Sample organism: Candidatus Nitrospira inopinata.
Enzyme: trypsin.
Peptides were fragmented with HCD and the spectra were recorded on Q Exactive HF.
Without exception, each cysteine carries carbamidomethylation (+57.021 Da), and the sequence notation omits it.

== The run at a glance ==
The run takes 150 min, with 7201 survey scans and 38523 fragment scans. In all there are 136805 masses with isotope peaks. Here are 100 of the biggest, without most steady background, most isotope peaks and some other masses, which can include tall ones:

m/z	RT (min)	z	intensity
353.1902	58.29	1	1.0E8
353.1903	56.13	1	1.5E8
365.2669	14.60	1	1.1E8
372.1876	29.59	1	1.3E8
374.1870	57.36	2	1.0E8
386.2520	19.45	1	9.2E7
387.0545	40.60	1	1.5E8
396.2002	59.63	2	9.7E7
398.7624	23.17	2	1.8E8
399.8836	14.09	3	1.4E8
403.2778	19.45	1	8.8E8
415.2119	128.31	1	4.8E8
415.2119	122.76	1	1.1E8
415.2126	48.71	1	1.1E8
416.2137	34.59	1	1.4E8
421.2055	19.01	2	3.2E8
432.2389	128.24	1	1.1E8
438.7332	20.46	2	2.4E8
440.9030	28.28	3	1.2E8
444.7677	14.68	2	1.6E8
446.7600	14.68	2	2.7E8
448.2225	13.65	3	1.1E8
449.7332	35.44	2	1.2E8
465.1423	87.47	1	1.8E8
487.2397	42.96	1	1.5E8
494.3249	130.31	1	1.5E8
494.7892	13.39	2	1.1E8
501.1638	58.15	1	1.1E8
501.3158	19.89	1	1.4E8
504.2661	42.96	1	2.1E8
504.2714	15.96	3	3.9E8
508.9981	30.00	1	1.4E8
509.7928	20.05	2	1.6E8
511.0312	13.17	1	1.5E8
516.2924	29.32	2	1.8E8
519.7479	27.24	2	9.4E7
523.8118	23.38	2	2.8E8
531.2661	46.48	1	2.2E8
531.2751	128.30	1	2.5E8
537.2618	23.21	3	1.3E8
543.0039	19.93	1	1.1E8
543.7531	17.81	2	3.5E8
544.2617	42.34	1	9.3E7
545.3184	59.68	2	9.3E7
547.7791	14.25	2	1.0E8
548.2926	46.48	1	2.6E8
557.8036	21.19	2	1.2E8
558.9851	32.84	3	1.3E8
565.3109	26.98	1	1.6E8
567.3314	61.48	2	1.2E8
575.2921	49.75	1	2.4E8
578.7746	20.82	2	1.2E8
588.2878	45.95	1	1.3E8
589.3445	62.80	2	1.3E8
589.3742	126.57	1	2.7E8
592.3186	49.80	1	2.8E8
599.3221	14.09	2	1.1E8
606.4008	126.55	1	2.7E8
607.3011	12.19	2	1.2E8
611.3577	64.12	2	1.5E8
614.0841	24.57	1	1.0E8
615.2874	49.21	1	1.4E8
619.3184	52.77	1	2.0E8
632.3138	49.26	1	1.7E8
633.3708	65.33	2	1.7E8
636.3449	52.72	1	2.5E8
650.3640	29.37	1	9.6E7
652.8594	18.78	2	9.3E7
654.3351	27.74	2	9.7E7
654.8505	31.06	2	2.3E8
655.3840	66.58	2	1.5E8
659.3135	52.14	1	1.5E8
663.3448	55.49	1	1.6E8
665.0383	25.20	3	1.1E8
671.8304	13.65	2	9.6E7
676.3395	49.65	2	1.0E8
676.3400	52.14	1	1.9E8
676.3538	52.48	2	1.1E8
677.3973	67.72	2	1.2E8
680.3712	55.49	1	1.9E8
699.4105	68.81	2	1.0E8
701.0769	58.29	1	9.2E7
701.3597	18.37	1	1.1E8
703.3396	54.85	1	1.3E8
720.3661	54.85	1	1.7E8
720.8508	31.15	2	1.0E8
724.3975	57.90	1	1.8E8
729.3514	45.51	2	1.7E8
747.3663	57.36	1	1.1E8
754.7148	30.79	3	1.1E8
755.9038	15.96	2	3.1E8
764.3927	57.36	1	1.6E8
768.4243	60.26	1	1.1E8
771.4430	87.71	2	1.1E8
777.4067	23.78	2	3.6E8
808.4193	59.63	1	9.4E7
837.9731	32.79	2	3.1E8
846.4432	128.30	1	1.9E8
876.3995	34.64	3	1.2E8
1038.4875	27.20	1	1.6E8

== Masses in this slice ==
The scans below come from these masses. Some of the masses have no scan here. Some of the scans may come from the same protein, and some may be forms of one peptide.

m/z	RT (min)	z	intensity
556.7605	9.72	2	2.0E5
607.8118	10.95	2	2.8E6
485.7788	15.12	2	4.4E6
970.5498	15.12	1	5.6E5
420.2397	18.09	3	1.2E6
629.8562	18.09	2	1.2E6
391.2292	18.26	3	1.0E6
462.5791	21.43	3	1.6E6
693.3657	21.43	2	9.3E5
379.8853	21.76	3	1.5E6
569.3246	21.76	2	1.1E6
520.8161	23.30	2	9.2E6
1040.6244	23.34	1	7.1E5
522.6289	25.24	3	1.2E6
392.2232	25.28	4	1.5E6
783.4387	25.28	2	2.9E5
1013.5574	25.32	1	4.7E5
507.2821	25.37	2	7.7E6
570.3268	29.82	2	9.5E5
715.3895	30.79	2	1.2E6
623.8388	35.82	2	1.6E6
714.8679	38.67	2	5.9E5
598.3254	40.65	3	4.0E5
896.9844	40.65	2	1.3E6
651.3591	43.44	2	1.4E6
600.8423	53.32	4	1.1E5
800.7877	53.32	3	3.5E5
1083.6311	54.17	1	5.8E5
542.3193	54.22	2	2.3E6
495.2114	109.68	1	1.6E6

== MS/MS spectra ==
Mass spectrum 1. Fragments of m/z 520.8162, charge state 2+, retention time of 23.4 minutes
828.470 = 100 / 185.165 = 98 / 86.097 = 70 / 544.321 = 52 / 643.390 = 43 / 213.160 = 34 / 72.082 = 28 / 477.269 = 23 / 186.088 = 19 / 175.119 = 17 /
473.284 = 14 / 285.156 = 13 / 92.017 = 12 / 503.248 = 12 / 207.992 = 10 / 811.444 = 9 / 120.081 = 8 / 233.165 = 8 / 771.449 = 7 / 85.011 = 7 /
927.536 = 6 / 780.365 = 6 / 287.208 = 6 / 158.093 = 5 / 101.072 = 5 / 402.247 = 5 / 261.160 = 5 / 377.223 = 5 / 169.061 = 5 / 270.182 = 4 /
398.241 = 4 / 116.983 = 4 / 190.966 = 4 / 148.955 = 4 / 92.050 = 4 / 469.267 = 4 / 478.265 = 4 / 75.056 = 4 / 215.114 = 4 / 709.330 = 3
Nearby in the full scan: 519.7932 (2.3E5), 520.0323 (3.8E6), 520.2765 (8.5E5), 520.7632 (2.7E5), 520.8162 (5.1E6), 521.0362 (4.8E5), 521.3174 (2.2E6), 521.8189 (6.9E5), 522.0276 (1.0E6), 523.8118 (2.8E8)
Peak labels: 175.119 y1; 402.247 y3; 473.284 y4; 544.321 y5; 643.390 y6; 771.449 y7; 828.470 y8; 927.536 y9; 213.160 b2; 270.182 b3; 398.241 b4; 158.093 y1-NH3; 811.444 y8-NH3; 185.165 a2; 186.088 internal GQ; 285.156 internal VGQ; 72.082 immonium V; 86.097 immonium L/I; 101.072 immonium Q
Putative peptide: LVGQVAANLR
Probability: 0.99
Source protein: Large ribosomal subunit protein uL6 (rplF, A0A0S4KQK0, Candidatus Nitrospira)

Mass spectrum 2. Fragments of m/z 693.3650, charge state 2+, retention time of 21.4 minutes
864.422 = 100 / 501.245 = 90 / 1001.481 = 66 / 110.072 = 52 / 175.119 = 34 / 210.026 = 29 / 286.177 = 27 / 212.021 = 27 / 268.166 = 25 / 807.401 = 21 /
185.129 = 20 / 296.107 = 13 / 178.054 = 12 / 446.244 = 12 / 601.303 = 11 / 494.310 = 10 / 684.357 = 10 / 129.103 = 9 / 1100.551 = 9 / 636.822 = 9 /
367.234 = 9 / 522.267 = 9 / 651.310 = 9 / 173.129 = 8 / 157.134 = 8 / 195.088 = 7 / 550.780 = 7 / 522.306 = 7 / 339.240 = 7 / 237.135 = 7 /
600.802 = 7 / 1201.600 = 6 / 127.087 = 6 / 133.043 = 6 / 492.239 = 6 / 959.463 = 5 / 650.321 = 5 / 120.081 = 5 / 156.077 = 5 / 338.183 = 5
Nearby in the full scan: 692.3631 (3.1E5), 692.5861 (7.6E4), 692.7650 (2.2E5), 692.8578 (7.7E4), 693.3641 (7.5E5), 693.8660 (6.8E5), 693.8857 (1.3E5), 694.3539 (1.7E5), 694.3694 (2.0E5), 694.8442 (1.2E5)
Peak labels: 175.119 y1; 522.267 y4; 651.310 y5; 807.401 y7; 864.422 y8; 1001.481 y9; 501.245 y9++; 1100.551 y10; 550.780 y10++; 1201.600 y11; 601.303 y11++; 636.822 y12++; 185.129 b2; 286.177 b3; 522.306 b5; 492.239 y9-H2O++; 268.166 b3-H2O; 367.234 b4-H2O; 157.134 a2; 494.310 a5; 684.357 precursor-H2O++; 195.088 internal HG; 237.135 internal VH; 338.183 internal TVH; 110.072 immonium H; 120.081 immonium F
Putative peptide: LATVHGGVEFAER
Probability: 0.99
Source protein: Enoyl-CoA hydratase-isomerase (paaF, A0A0S4KRS3, Candidatus Nitrospira)

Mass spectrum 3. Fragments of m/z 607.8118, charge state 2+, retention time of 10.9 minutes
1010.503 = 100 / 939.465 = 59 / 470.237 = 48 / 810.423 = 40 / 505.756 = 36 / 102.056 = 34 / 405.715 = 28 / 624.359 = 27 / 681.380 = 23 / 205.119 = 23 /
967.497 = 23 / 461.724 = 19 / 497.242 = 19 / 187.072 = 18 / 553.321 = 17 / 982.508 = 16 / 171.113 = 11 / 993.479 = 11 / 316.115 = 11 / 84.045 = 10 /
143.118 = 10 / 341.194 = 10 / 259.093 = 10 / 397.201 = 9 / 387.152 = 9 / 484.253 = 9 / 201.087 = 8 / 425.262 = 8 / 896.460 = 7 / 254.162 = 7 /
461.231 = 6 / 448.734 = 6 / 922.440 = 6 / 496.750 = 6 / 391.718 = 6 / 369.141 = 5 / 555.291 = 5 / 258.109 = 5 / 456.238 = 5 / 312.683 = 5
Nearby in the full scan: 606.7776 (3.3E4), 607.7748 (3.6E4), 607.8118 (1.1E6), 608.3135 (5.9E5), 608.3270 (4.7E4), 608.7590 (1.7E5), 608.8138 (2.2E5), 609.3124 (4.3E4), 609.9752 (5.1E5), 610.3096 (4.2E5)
Peak labels: 205.119 y2; 254.162 b2; 425.262 b3; 553.321 b4; 624.359 b5; 312.683 b5++; 681.380 b6; 341.194 b6++; 810.423 b7; 405.715 b7++; 939.465 b8; 470.237 b8++; 1010.503 b9; 505.756 b9++; 555.291 b10++; 397.201 b7-NH3++; 922.440 b8-NH3; 461.231 b8-H2O++; 461.724 b8-NH3++; 993.479 b9-NH3; 496.750 b9-H2O++; 497.242 b9-NH3++; 982.508 a9; 143.118 internal AV-CO; 171.113 internal AV; 187.072 internal GE; 201.087 internal EA; 258.109 internal AGE; 259.093 internal EE; 316.115 internal GEE; 387.152 internal AGEE; 84.045 immonium E-H2O; 102.056 immonium E
Putative peptide: RPK(carb)QAGEEAVS
Probability: 0.55
Other possibilities: (carb)-RPKQAGEEAVS 0.35
Source protein: Enoyl-CoA hydratase-isomerase (paaF, A0A0S4KRS3, Candidatus Nitrospira)

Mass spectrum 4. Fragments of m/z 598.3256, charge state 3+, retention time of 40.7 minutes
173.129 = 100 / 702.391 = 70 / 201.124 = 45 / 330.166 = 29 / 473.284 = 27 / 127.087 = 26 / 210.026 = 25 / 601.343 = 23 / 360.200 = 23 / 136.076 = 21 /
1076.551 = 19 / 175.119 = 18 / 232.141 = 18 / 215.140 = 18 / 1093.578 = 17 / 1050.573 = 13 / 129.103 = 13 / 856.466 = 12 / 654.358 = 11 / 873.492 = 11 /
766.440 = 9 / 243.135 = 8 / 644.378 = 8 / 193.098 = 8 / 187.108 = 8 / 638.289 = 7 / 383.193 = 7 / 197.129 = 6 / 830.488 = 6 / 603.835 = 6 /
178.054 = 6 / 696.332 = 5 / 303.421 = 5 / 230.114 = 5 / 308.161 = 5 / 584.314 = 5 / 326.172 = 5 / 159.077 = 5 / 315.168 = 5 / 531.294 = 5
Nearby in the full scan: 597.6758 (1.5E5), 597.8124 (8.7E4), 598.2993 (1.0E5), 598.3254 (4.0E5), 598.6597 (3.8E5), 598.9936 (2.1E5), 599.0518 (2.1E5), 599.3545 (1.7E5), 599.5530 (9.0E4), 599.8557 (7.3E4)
Peak labels: -
Putative peptide: no confident match

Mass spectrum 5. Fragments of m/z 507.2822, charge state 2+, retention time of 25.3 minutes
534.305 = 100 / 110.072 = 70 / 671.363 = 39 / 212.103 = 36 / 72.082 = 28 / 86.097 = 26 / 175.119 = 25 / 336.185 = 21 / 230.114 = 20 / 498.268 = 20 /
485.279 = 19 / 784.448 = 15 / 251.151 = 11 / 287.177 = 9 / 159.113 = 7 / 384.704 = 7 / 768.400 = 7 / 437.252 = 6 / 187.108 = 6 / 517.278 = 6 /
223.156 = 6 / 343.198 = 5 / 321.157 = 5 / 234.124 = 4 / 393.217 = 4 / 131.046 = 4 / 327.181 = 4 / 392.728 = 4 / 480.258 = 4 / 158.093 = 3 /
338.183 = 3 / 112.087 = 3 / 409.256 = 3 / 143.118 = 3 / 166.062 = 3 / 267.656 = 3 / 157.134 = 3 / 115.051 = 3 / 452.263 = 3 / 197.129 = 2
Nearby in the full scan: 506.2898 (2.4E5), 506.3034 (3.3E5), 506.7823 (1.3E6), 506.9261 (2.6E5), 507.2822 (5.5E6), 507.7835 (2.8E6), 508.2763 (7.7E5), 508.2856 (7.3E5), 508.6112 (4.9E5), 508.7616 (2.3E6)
Peak labels: 175.119 y1; 338.183 y2; 437.252 y3; 534.305 y4; 267.656 y4++; 671.363 y5; 336.185 y5++; 784.448 y6; 392.728 y6++; 131.046 b1; 230.114 b2; 343.198 b3; 480.258 b4; 158.093 y1-NH3; 321.157 y2-NH3; 517.278 y4-NH3; 212.103 b2-H2O; 452.263 a4; 197.129 internal PV; 223.156 internal LH-CO; 251.151 internal LH; 72.082 immonium V; 86.097 immonium L/I; 110.072 immonium H; 112.087 immonium R-NH3
Putative peptide: (carb)-SVLHPVYR
Probability: 0.90
Source protein: Small ribosomal subunit protein uS17 (rpsQ, A0A0S4KU68, Candidatus Nitrospira)

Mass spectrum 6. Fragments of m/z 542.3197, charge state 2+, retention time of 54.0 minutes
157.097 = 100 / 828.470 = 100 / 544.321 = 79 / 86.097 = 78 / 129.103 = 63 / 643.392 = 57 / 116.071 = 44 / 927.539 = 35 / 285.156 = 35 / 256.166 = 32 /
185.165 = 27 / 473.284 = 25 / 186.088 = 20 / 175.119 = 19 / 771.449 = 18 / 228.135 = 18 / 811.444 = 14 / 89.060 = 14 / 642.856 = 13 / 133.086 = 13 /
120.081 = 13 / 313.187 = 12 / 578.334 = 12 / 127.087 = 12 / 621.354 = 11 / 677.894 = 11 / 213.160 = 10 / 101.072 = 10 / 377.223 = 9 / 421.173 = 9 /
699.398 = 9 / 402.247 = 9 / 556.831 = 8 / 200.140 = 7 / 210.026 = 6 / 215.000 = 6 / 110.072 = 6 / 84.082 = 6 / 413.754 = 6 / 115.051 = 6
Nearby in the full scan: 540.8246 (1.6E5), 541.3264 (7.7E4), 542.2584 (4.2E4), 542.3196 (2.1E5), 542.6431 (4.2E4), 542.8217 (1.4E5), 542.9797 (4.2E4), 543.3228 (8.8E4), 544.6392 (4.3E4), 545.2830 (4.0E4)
Relative to scan 1, the neutral mass is about 43.01 Da heavier. Shared peaks include scan 1's y1, y3, y4, y5, y6, y7, y8 and y9. Moved by the same mass: scan 1's b2 to 256.166, b3 to 313.187.
Peak labels: 175.119 y1; 402.247 y3; 473.284 y4; 544.321 y5; 643.392 y6; 771.449 y7; 828.470 y8; 927.539 y9; 157.097 b1; 256.166 b2; 313.187 b3; 811.444 y8-NH3; 129.103 a1; 186.088 internal GQ; 200.140 internal QV-CO; 228.135 internal QV; 285.156 internal VGQ; 86.097 immonium L/I; 101.072 immonium Q
Putative peptide: (carb)-LVGQVAANLR
Probability: 0.85
Source protein: Large ribosomal subunit protein uL6 (rplF, A0A0S4KQK0, Candidatus Nitrospira)

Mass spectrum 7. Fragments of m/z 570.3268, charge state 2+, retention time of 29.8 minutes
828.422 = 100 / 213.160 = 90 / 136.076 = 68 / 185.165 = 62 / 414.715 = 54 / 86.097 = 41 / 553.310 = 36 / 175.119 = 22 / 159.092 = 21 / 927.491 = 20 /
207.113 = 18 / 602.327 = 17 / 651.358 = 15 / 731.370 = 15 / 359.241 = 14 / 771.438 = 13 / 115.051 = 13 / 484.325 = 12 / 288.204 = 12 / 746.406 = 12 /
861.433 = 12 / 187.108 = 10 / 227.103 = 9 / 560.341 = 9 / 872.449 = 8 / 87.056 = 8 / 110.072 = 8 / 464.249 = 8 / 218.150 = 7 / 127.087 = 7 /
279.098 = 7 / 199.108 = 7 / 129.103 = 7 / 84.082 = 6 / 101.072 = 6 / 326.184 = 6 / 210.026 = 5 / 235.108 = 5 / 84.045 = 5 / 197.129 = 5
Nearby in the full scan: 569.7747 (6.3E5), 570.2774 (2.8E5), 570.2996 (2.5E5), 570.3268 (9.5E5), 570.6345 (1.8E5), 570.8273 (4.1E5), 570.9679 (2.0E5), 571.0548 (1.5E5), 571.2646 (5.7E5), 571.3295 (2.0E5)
Peak labels: 175.119 y1; 288.204 y2; 359.241 y3; 602.327 y5; 731.370 y6; 828.422 y7; 414.715 y7++; 927.491 y8; 464.249 y8++; 213.160 b2; 185.165 a2; 197.129 internal VP; 199.108 internal PE-CO; 227.103 internal PE; 84.045 immonium E-H2O; 86.097 immonium L/I; 101.072 immonium Q
Putative peptide: LVVPEQDALR
Probability: 0.99
Source protein: Putative Dimethylargininase (NITINOP_1205, A0A0S4KUW5, Candidatus Nitrospira)

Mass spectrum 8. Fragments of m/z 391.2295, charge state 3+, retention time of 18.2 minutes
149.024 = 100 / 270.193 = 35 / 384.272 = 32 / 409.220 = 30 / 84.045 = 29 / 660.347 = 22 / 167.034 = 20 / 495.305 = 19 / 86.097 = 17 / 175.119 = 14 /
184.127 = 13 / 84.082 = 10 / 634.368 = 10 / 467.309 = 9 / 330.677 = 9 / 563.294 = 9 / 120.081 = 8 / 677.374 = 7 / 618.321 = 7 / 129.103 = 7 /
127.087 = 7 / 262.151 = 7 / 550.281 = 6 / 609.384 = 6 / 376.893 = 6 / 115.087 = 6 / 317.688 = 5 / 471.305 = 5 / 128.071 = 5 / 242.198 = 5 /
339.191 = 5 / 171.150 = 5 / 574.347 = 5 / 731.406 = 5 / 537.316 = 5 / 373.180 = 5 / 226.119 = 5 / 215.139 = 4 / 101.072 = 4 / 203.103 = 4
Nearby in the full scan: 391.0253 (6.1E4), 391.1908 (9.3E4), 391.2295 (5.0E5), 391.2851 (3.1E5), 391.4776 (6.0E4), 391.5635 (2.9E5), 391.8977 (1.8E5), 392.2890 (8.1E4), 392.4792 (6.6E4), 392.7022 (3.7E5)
Peak labels: 175.119 y1; 618.321 y5; 731.406 y6; 171.150 a2; 84.045 immonium E-H2O; 84.082 immonium K-NH3; 86.097 immonium L/I
Putative peptide: VVEILGKEER
Probability: 0.80
Source protein: Small ribosomal subunit protein uS17 (rpsQ, A0A0S4KU68, Candidatus Nitrospira), if the peptide is right

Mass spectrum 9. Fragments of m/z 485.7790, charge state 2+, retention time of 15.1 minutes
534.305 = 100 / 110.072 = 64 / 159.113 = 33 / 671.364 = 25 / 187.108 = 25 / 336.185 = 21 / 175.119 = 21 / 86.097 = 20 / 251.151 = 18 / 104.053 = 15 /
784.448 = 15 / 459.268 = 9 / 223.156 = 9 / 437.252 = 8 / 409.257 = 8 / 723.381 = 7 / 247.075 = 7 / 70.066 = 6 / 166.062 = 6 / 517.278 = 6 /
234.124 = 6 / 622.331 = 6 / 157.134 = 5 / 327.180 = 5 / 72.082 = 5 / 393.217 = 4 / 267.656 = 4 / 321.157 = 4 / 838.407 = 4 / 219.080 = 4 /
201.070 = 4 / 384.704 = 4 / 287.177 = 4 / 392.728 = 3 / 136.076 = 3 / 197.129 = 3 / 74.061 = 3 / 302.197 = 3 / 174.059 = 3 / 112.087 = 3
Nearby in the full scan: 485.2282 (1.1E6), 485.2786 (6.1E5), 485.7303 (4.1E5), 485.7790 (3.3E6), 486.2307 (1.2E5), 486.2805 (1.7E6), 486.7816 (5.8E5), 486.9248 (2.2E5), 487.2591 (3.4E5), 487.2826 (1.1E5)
Compared with scan 5, this peptide measures about 43.01 Da lighter. The peaks in common include scan 5's y1, y5, y5++, y6 and y6++. Shifted by that mass: scan 5's b2 to 187.108, b4 to 437.252.
Peak labels: 175.119 y1; 671.364 y5; 336.185 y5++; 784.448 y6; 392.728 y6++; 187.108 b2; 437.252 b4; 534.305 b5; 267.656 b5++; 321.157 y2-NH3; 517.278 y4-NH3; 159.113 a2; 409.257 a4; 197.129 internal PV; 223.156 internal LH-CO; 251.151 internal LH; 70.066 immonium P; 72.082 immonium V; 86.097 immonium L/I; 110.072 immonium H; 112.087 immonium R-NH3; 136.076 immonium Y
Putative peptide: SVLHPVYR
Probability: 0.99
Source protein: Small ribosomal subunit protein uS17 (rpsQ, A0A0S4KU68, Candidatus Nitrospira)
Probable second peptide in the scan: MDTYGQVR (2+), giving 247.075 b2; 459.268 y4; 622.331 y5; 723.381 y6; 838.407 y7

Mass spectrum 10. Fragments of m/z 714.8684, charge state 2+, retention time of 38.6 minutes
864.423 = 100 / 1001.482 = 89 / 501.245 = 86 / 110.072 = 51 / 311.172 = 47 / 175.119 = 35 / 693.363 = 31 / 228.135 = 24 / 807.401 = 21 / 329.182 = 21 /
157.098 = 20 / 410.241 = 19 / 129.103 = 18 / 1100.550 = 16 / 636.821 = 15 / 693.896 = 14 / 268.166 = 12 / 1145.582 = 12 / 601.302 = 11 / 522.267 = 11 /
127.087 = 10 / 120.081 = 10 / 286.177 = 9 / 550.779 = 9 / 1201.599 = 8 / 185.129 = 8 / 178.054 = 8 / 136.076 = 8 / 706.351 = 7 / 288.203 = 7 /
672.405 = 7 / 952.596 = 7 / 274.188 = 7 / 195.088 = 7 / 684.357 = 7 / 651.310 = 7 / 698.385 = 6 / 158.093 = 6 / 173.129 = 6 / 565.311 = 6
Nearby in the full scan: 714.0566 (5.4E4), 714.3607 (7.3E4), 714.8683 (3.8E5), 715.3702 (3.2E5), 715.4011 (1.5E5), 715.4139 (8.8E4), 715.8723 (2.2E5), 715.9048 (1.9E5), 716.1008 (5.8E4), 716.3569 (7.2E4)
Relative to scan 2, this peptide measures about 43.01 Da heavier. Shared peaks include scan 2's y8, y9, y9++, y10, y10++, y11, y11++ and y12++. Shifted by that mass: scan 2's b2 to 228.135, b3 to 329.182, b5 to 565.311.
Peak labels: 175.119 y1; 522.267 y4; 651.310 y5; 807.401 y7; 864.423 y8; 1001.482 y9; 501.245 y9++; 1100.550 y10; 550.779 y10++; 1201.599 y11; 601.302 y11++; 636.821 y12++; 157.098 b1; 228.135 b2; 329.182 b3; 565.311 b5; 158.093 y1-NH3; 311.172 b3-H2O; 410.241 b4-H2O; 129.103 a1; 706.351 precursor-NH3++; 195.088 internal HG; 110.072 immonium H; 120.081 immonium F
Putative peptide: (carb)-LATVHGGVEFAER
Probability: 0.90
Source protein: Enoyl-CoA hydratase-isomerase (paaF, A0A0S4KRS3, Candidatus Nitrospira)

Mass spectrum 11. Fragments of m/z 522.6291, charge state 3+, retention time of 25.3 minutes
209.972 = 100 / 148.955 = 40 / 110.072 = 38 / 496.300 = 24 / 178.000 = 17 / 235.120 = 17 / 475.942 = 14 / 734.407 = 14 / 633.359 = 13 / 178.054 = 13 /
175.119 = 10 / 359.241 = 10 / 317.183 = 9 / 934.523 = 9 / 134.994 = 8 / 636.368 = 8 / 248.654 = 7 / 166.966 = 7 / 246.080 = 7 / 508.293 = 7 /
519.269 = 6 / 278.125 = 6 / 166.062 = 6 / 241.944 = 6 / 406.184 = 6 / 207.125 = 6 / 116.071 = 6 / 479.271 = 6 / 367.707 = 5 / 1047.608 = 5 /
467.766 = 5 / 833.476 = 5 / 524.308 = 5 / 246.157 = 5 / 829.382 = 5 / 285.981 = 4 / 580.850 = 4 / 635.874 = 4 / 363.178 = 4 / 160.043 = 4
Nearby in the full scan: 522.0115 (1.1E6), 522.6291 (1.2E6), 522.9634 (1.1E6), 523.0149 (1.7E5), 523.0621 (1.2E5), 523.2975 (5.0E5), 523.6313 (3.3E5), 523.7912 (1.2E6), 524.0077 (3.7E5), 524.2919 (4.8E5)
Peak labels: 175.119 y1; 246.157 y2; 359.241 y3; 496.300 y4; 248.654 y4++; 633.359 y5; 317.183 y5++; 734.407 y6; 367.707 y6++; 833.476 y7; 934.523 y8; 467.766 y8++; 1047.608 y9; 524.308 y9++; 580.850 y10++; 475.942 y12+++; 278.125 b2; 406.184 b3; 519.269 b4; 479.271 y4-NH3; 635.874 y11-H2O++; 636.368 y11-NH3++; 110.072 immonium H
Putative peptide: (carb)-PHQLLTVTHHIAR
Probability: 0.85
Source protein: Enoyl-CoA hydratase-isomerase (paaF, A0A0S4KRS3, Candidatus Nitrospira)

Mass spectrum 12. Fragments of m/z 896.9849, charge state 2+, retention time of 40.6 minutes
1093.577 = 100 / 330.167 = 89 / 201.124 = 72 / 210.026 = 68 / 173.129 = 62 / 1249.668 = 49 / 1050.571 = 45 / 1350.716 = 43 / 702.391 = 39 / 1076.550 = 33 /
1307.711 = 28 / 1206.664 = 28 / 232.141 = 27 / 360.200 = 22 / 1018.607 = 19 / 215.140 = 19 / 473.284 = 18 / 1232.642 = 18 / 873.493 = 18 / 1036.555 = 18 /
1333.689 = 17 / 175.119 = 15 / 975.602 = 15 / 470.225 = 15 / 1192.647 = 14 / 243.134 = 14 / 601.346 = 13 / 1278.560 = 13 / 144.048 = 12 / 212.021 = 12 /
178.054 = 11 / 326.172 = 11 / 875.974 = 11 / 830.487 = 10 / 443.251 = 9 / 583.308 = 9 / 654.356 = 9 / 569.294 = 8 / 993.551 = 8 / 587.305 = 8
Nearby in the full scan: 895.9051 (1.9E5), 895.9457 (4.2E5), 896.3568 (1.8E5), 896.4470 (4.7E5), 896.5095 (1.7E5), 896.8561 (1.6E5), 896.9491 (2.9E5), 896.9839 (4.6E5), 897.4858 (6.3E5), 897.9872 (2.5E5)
Peak labels: 175.119 y1; 232.141 y2; 360.200 y3; 473.284 y4; 601.346 y5; 702.391 y6; 873.493 y7; 1036.555 y8; 1093.577 y9; 1192.647 y10; 1249.668 y11; 1350.716 y12; 201.124 b2; 330.167 b3; 443.251 b4; 1076.550 y9-NH3; 1232.642 y11-NH3; 1333.689 y12-NH3; 583.308 b6-H2O; 173.129 a2; 215.140 internal IT; 243.134 internal LE
Putative peptide: SLEITGVGYK(carb)TQLQGR
Probability: 0.90
Source protein: Large ribosomal subunit protein uL6 (rplF, A0A0S4KQK0, Candidatus Nitrospira)

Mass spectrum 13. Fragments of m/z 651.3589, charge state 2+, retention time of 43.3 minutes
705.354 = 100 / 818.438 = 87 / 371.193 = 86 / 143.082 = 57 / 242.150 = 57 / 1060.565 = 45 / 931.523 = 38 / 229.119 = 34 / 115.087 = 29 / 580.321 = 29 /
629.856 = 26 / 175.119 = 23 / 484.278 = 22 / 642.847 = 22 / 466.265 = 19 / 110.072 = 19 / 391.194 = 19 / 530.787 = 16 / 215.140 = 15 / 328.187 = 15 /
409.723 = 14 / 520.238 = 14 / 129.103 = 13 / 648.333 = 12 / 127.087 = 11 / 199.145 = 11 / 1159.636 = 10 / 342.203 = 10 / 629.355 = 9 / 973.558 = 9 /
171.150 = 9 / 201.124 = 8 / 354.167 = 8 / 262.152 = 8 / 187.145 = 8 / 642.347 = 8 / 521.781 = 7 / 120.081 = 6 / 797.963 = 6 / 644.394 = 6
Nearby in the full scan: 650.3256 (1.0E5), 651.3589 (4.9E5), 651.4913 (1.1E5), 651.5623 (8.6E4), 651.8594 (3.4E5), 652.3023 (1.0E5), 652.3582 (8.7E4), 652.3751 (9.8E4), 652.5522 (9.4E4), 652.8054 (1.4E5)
Peak labels: 262.152 y2; 391.194 y3; 520.238 y4; 648.333 y5; 705.354 y6; 818.438 y7; 409.723 y7++; 931.523 y8; 466.265 y8++; 1060.565 y9; 530.787 y9++; 1159.636 y10; 580.321 y10++; 143.082 b1; 242.150 b2; 371.193 b3; 484.278 b4; 521.781 y9-H2O++; 115.087 a1; 642.347 precursor-H2O++; 642.847 precursor-NH3++; 201.124 internal VE-CO; 229.119 internal VE; 342.203 internal VEI
Putative peptide: (carb)-VVEILGKEERS
Probability: 0.90
Source protein: Small ribosomal subunit protein uS17 (rpsQ, A0A0S4KU68, Candidatus Nitrospira)

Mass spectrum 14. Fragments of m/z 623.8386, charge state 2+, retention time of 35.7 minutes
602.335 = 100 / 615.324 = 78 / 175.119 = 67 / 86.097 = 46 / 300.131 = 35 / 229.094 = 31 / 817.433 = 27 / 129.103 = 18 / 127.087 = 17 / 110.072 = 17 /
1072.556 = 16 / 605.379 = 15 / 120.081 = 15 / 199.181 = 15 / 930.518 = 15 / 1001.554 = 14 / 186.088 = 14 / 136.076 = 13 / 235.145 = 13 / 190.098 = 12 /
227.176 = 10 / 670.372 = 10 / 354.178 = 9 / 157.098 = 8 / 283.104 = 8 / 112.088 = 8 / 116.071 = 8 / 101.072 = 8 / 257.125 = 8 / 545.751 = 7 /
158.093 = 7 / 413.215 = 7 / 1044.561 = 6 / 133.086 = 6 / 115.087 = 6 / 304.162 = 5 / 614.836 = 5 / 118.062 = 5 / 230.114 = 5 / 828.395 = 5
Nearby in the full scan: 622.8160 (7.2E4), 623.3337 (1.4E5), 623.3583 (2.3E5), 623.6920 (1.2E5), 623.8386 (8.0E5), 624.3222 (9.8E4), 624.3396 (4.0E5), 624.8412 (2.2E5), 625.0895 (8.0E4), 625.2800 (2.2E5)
Peak labels: 175.119 y1; 304.162 y2; 229.094 b2; 300.131 b3; 413.215 b4; 1072.556 b9; 158.093 y1-NH3; 817.433 y6-NH3; 930.518 y7-NH3; 1001.554 y8-NH3; 283.104 b3-NH3; 1044.561 a9; 614.836 precursor-H2O++; 615.324 precursor-NH3++; 86.097 immonium L/I; 101.072 immonium Q; 112.088 immonium R-NH3; 120.081 immonium F
Putative peptide: (carb)-GQALFNRIER
Probability: 0.85
Source protein: Enoyl-CoA hydratase-isomerase (paaF, A0A0S4KRS3, Candidatus Nitrospira)

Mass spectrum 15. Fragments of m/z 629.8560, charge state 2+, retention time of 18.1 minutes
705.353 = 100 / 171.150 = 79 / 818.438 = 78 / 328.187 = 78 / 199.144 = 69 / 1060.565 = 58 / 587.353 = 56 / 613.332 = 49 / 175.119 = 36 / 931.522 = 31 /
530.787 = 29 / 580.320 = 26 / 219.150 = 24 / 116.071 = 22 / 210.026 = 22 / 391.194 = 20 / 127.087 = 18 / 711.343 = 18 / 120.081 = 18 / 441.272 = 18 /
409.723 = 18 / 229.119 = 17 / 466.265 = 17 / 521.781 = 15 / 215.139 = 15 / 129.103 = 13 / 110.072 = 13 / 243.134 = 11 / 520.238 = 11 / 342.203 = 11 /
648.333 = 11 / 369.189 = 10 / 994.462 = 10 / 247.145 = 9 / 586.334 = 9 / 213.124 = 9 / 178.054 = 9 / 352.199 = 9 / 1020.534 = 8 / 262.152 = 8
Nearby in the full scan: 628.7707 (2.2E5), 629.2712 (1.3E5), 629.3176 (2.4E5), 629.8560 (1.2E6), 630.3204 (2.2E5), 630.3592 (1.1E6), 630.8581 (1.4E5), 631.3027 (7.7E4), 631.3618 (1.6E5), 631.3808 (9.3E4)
Relative to scan 13, the neutral mass is about 43.01 Da lighter. Shared peaks include that scan's y6, y7, y7++, y8, y8++, y9, y9++ and y10++. Shifted by that mass: scan 13's b2 to 199.144, b3 to 328.187, b4 to 441.272.
Peak labels: 262.152 y2; 391.194 y3; 520.238 y4; 648.333 y5; 705.353 y6; 818.438 y7; 409.723 y7++; 931.522 y8; 466.265 y8++; 1060.565 y9; 530.787 y9++; 580.320 y10++; 199.144 b2; 328.187 b3; 441.272 b4; 521.781 y9-H2O++; 171.150 a2; 215.139 internal EI-CO; 229.119 internal VE; 243.134 internal EI; 342.203 internal VEI
Putative peptide: VVEILGKEERS
Probability: 0.99
Source protein: Small ribosomal subunit protein uS17 (rpsQ, A0A0S4KU68, Candidatus Nitrospira)

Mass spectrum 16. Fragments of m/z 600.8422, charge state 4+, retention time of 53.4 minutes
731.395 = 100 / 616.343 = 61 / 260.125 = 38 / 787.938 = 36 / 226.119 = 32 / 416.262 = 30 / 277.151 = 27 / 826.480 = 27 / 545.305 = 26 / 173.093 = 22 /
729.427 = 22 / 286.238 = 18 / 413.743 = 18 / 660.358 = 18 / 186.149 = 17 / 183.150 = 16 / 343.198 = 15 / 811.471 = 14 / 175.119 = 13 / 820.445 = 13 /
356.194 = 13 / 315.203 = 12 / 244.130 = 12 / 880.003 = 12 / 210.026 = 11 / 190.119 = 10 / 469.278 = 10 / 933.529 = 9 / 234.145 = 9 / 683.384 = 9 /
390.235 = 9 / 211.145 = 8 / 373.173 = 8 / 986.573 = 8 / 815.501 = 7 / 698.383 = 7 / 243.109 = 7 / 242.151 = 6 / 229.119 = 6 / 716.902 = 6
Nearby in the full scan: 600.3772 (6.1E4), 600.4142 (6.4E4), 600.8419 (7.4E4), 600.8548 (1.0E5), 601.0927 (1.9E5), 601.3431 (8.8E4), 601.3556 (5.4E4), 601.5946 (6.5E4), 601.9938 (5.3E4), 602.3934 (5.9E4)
Peak labels: 175.119 y1; 416.262 y4; 545.305 y5; 616.343 y6; 729.427 y7; 826.480 y8; 413.743 y8++; 811.471 y16++; 880.003 y17++; 242.151 b3; 731.395 b15++; 787.938 b16++; 183.150 internal IP-CO; 211.145 internal IP; 229.119 internal VE
Putative peptide: AAVESALHAIRGGLDIPLAEGLAR
Probability: 0.90
Source protein: Enoyl-CoA hydratase-isomerase (paaF, A0A0S4KRS3, Candidatus Nitrospira)

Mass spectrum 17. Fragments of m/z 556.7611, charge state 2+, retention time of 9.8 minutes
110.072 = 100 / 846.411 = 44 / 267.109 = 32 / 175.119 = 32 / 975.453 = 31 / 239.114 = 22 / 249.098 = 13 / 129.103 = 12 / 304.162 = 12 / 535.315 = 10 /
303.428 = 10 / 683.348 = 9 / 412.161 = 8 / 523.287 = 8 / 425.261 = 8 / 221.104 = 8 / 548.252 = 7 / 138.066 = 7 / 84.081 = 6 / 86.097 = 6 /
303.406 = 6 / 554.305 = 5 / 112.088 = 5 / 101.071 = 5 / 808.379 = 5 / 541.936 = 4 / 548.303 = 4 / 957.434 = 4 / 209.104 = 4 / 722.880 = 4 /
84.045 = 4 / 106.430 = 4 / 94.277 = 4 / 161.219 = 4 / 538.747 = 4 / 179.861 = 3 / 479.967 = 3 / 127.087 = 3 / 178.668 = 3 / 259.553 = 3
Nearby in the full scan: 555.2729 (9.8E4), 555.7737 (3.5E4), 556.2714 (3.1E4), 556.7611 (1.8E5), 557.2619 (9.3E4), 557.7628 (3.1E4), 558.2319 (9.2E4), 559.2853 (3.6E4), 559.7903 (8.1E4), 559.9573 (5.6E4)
Peak labels: 175.119 y1; 425.261 y3; 554.305 y4; 683.348 y5; 846.411 y6; 975.453 y7; 267.109 b2; 249.098 b2-H2O; 412.161 b3-H2O; 239.114 a2; 548.252 precursor-NH3++; 84.045 immonium E-H2O; 86.097 immonium L/I; 110.072 immonium H; 112.088 immonium R-NH3
Putative peptide: HEYEEHIR
Probability: 0.99
Source protein: NADH-quinone oxidoreductase subunit F 2 (nuoF, A0A0S4KNC3, Candidatus Nitrospira)

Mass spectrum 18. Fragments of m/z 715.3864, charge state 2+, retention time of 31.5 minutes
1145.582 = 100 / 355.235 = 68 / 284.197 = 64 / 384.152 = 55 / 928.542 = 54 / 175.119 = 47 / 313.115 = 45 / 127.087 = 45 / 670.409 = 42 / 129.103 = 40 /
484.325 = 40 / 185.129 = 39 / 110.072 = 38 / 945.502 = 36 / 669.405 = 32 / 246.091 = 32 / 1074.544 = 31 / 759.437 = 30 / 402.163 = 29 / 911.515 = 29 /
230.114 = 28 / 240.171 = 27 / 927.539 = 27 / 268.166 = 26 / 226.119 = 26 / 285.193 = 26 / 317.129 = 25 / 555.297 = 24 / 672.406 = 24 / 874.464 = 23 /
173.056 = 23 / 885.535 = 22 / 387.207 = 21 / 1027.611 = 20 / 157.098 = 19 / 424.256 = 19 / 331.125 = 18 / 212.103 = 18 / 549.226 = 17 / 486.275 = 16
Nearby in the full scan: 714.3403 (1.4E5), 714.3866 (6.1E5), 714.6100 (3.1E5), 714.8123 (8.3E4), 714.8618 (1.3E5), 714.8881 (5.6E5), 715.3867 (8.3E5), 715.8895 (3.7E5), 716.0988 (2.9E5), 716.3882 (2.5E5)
Peak labels: -
Putative peptide: unknown

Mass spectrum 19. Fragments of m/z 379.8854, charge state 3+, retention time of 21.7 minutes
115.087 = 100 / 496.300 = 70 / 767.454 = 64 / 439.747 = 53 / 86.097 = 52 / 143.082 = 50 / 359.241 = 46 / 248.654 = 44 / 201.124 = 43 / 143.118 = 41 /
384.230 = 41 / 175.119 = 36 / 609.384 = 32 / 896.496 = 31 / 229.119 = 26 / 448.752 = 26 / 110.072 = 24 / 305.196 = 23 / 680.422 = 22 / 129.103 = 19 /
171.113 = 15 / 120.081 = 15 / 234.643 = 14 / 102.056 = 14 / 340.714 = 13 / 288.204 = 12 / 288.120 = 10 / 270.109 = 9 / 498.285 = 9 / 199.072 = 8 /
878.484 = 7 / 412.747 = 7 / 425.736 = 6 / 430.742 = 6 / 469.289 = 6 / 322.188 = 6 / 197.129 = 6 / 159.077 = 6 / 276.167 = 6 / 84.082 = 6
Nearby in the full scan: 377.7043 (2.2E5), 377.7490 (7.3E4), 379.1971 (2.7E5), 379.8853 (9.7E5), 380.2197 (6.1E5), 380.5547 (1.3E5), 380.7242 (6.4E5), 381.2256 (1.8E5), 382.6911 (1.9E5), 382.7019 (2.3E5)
Peak labels: 175.119 y1; 288.204 y2; 359.241 y3; 496.300 y4; 248.654 y4++; 609.384 y5; 305.196 y5++; 680.422 y6; 340.714 y6++; 767.454 y7; 384.230 y7++; 896.496 y8; 448.752 y8++; 498.285 y9++; 143.082 b2; 878.484 y8-H2O; 439.747 y8-H2O++; 115.087 a2; 143.118 internal AV-CO; 159.077 internal SA; 171.113 internal AV; 201.124 internal VE-CO; 229.119 internal VE; 270.109 internal ESA-H2O; 288.120 internal ESA; 322.188 internal ALH; 86.097 immonium L/I; 102.056 immonium E; 110.072 immonium H
Putative peptide: AAVESALHAIR
Probability: 0.99
Source protein: Enoyl-CoA hydratase-isomerase (paaF, A0A0S4KRS3, Candidatus Nitrospira)

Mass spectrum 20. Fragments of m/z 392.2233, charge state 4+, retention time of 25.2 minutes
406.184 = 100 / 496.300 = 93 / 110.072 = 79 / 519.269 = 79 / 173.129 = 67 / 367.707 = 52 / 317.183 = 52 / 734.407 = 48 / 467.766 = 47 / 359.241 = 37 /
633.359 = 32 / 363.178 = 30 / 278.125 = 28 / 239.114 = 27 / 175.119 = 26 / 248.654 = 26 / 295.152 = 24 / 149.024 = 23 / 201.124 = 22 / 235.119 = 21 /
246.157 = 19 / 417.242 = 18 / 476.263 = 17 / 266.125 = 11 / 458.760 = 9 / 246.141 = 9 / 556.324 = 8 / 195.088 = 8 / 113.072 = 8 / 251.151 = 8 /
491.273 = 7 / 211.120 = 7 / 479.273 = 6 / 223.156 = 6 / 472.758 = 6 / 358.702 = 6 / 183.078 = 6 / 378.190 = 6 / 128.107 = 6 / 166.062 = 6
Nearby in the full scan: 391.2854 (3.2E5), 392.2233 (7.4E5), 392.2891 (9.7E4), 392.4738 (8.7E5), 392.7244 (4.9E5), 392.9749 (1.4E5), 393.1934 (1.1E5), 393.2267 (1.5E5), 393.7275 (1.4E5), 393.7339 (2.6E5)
The same neutral mass as scan 11, at another charge and at about the same time. Recurring here: scan 11's y3, y4, y4++, y5, y5++, y6, y6++ and y8++.
Peak labels: 175.119 y1; 246.157 y2; 359.241 y3; 496.300 y4; 248.654 y4++; 633.359 y5; 317.183 y5++; 734.407 y6; 367.707 y6++; 417.242 y7++; 467.766 y8++; 278.125 b2; 406.184 b3; 519.269 b4; 479.273 y4-NH3; 358.702 y6-H2O++; 458.760 y8-H2O++; 113.072 a1; 378.190 a3; 491.273 a4; 173.129 internal TV-CO; 201.124 internal TV; 211.120 internal TH-CO; 223.156 internal HI-CO; 239.114 internal TH; 251.151 internal HI; 266.125 internal HQ; 110.072 immonium H
Putative peptide: (carb)-PHQLLTVTHHIAR
Probability: 0.85
Source protein: Enoyl-CoA hydratase-isomerase (paaF, A0A0S4KRS3, Candidatus Nitrospira)

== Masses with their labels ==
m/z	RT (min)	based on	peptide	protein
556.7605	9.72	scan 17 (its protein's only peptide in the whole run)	HEYEEHIR	nuoF (rests on one peptide)
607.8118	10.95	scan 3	RPK(carb)QAGEEAVS (site uncertain)	paaF
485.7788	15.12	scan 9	SVLHPVYR	rpsQ
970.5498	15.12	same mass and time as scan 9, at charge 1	SVLHPVYR	rpsQ
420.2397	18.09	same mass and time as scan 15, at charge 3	VVEILGKEERS	rpsQ
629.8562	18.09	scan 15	VVEILGKEERS	rpsQ
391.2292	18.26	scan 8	VVEILGKEER (uncertain)	rpsQ, if the peptide is right
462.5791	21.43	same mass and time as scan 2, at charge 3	LATVHGGVEFAER	paaF
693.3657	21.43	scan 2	LATVHGGVEFAER	paaF
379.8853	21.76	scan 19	AAVESALHAIR	paaF
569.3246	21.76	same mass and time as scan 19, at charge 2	AAVESALHAIR	paaF
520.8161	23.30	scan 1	LVGQVAANLR	rplF
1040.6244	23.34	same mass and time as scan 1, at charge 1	LVGQVAANLR	rplF
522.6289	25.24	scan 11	(carb)-PHQLLTVTHHIAR	paaF
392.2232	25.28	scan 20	(carb)-PHQLLTVTHHIAR	paaF
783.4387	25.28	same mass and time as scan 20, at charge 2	(carb)-PHQLLTVTHHIAR	paaF
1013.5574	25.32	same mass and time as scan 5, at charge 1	(carb)-SVLHPVYR	rpsQ
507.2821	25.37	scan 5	(carb)-SVLHPVYR	rpsQ
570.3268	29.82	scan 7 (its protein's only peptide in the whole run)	LVVPEQDALR	Putative Dimethylargininase (A0A0S4KUW5) (rests on one peptide)
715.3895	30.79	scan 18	unknown	-
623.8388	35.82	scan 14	(carb)-GQALFNRIER	paaF
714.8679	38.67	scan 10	(carb)-LATVHGGVEFAER	paaF
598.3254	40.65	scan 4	unknown	-
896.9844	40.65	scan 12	SLEITGVGYK(carb)TQLQGR	rplF
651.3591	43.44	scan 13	(carb)-VVEILGKEERS	rpsQ
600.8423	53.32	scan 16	AAVESALHAIRGGLDIPLAEGLAR	paaF
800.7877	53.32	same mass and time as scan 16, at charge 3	AAVESALHAIRGGLDIPLAEGLAR	paaF
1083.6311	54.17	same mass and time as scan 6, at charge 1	(carb)-LVGQVAANLR	rplF
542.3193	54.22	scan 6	(carb)-LVGQVAANLR	rplF
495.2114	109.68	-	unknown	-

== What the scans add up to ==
- Scans 1, 6 and 12: 2 peptides of Large ribosomal subunit protein uL6 (rplF, A0A0S4KQK0, Candidatus Nitrospira). These scans cover residues 86-101 and 140-149 of its 178 residues.
- Scans 2, 3, 10, 11, 14, 16, 19 and 20: 6 peptides of Enoyl-CoA hydratase-isomerase (paaF, A0A0S4KRS3, Candidatus Nitrospira). These scans cover residues 2-14, 70-92, 202-225 and 251-261 of its 261 residues.
- Scans 5, 9, 13 and 15: 2 peptides of Small ribosomal subunit protein uS17 (rpsQ, A0A0S4KU68, Candidatus Nitrospira). These scans cover residues 31-38 and 78-88 of its 88 residues. Scan 8 may belong here too.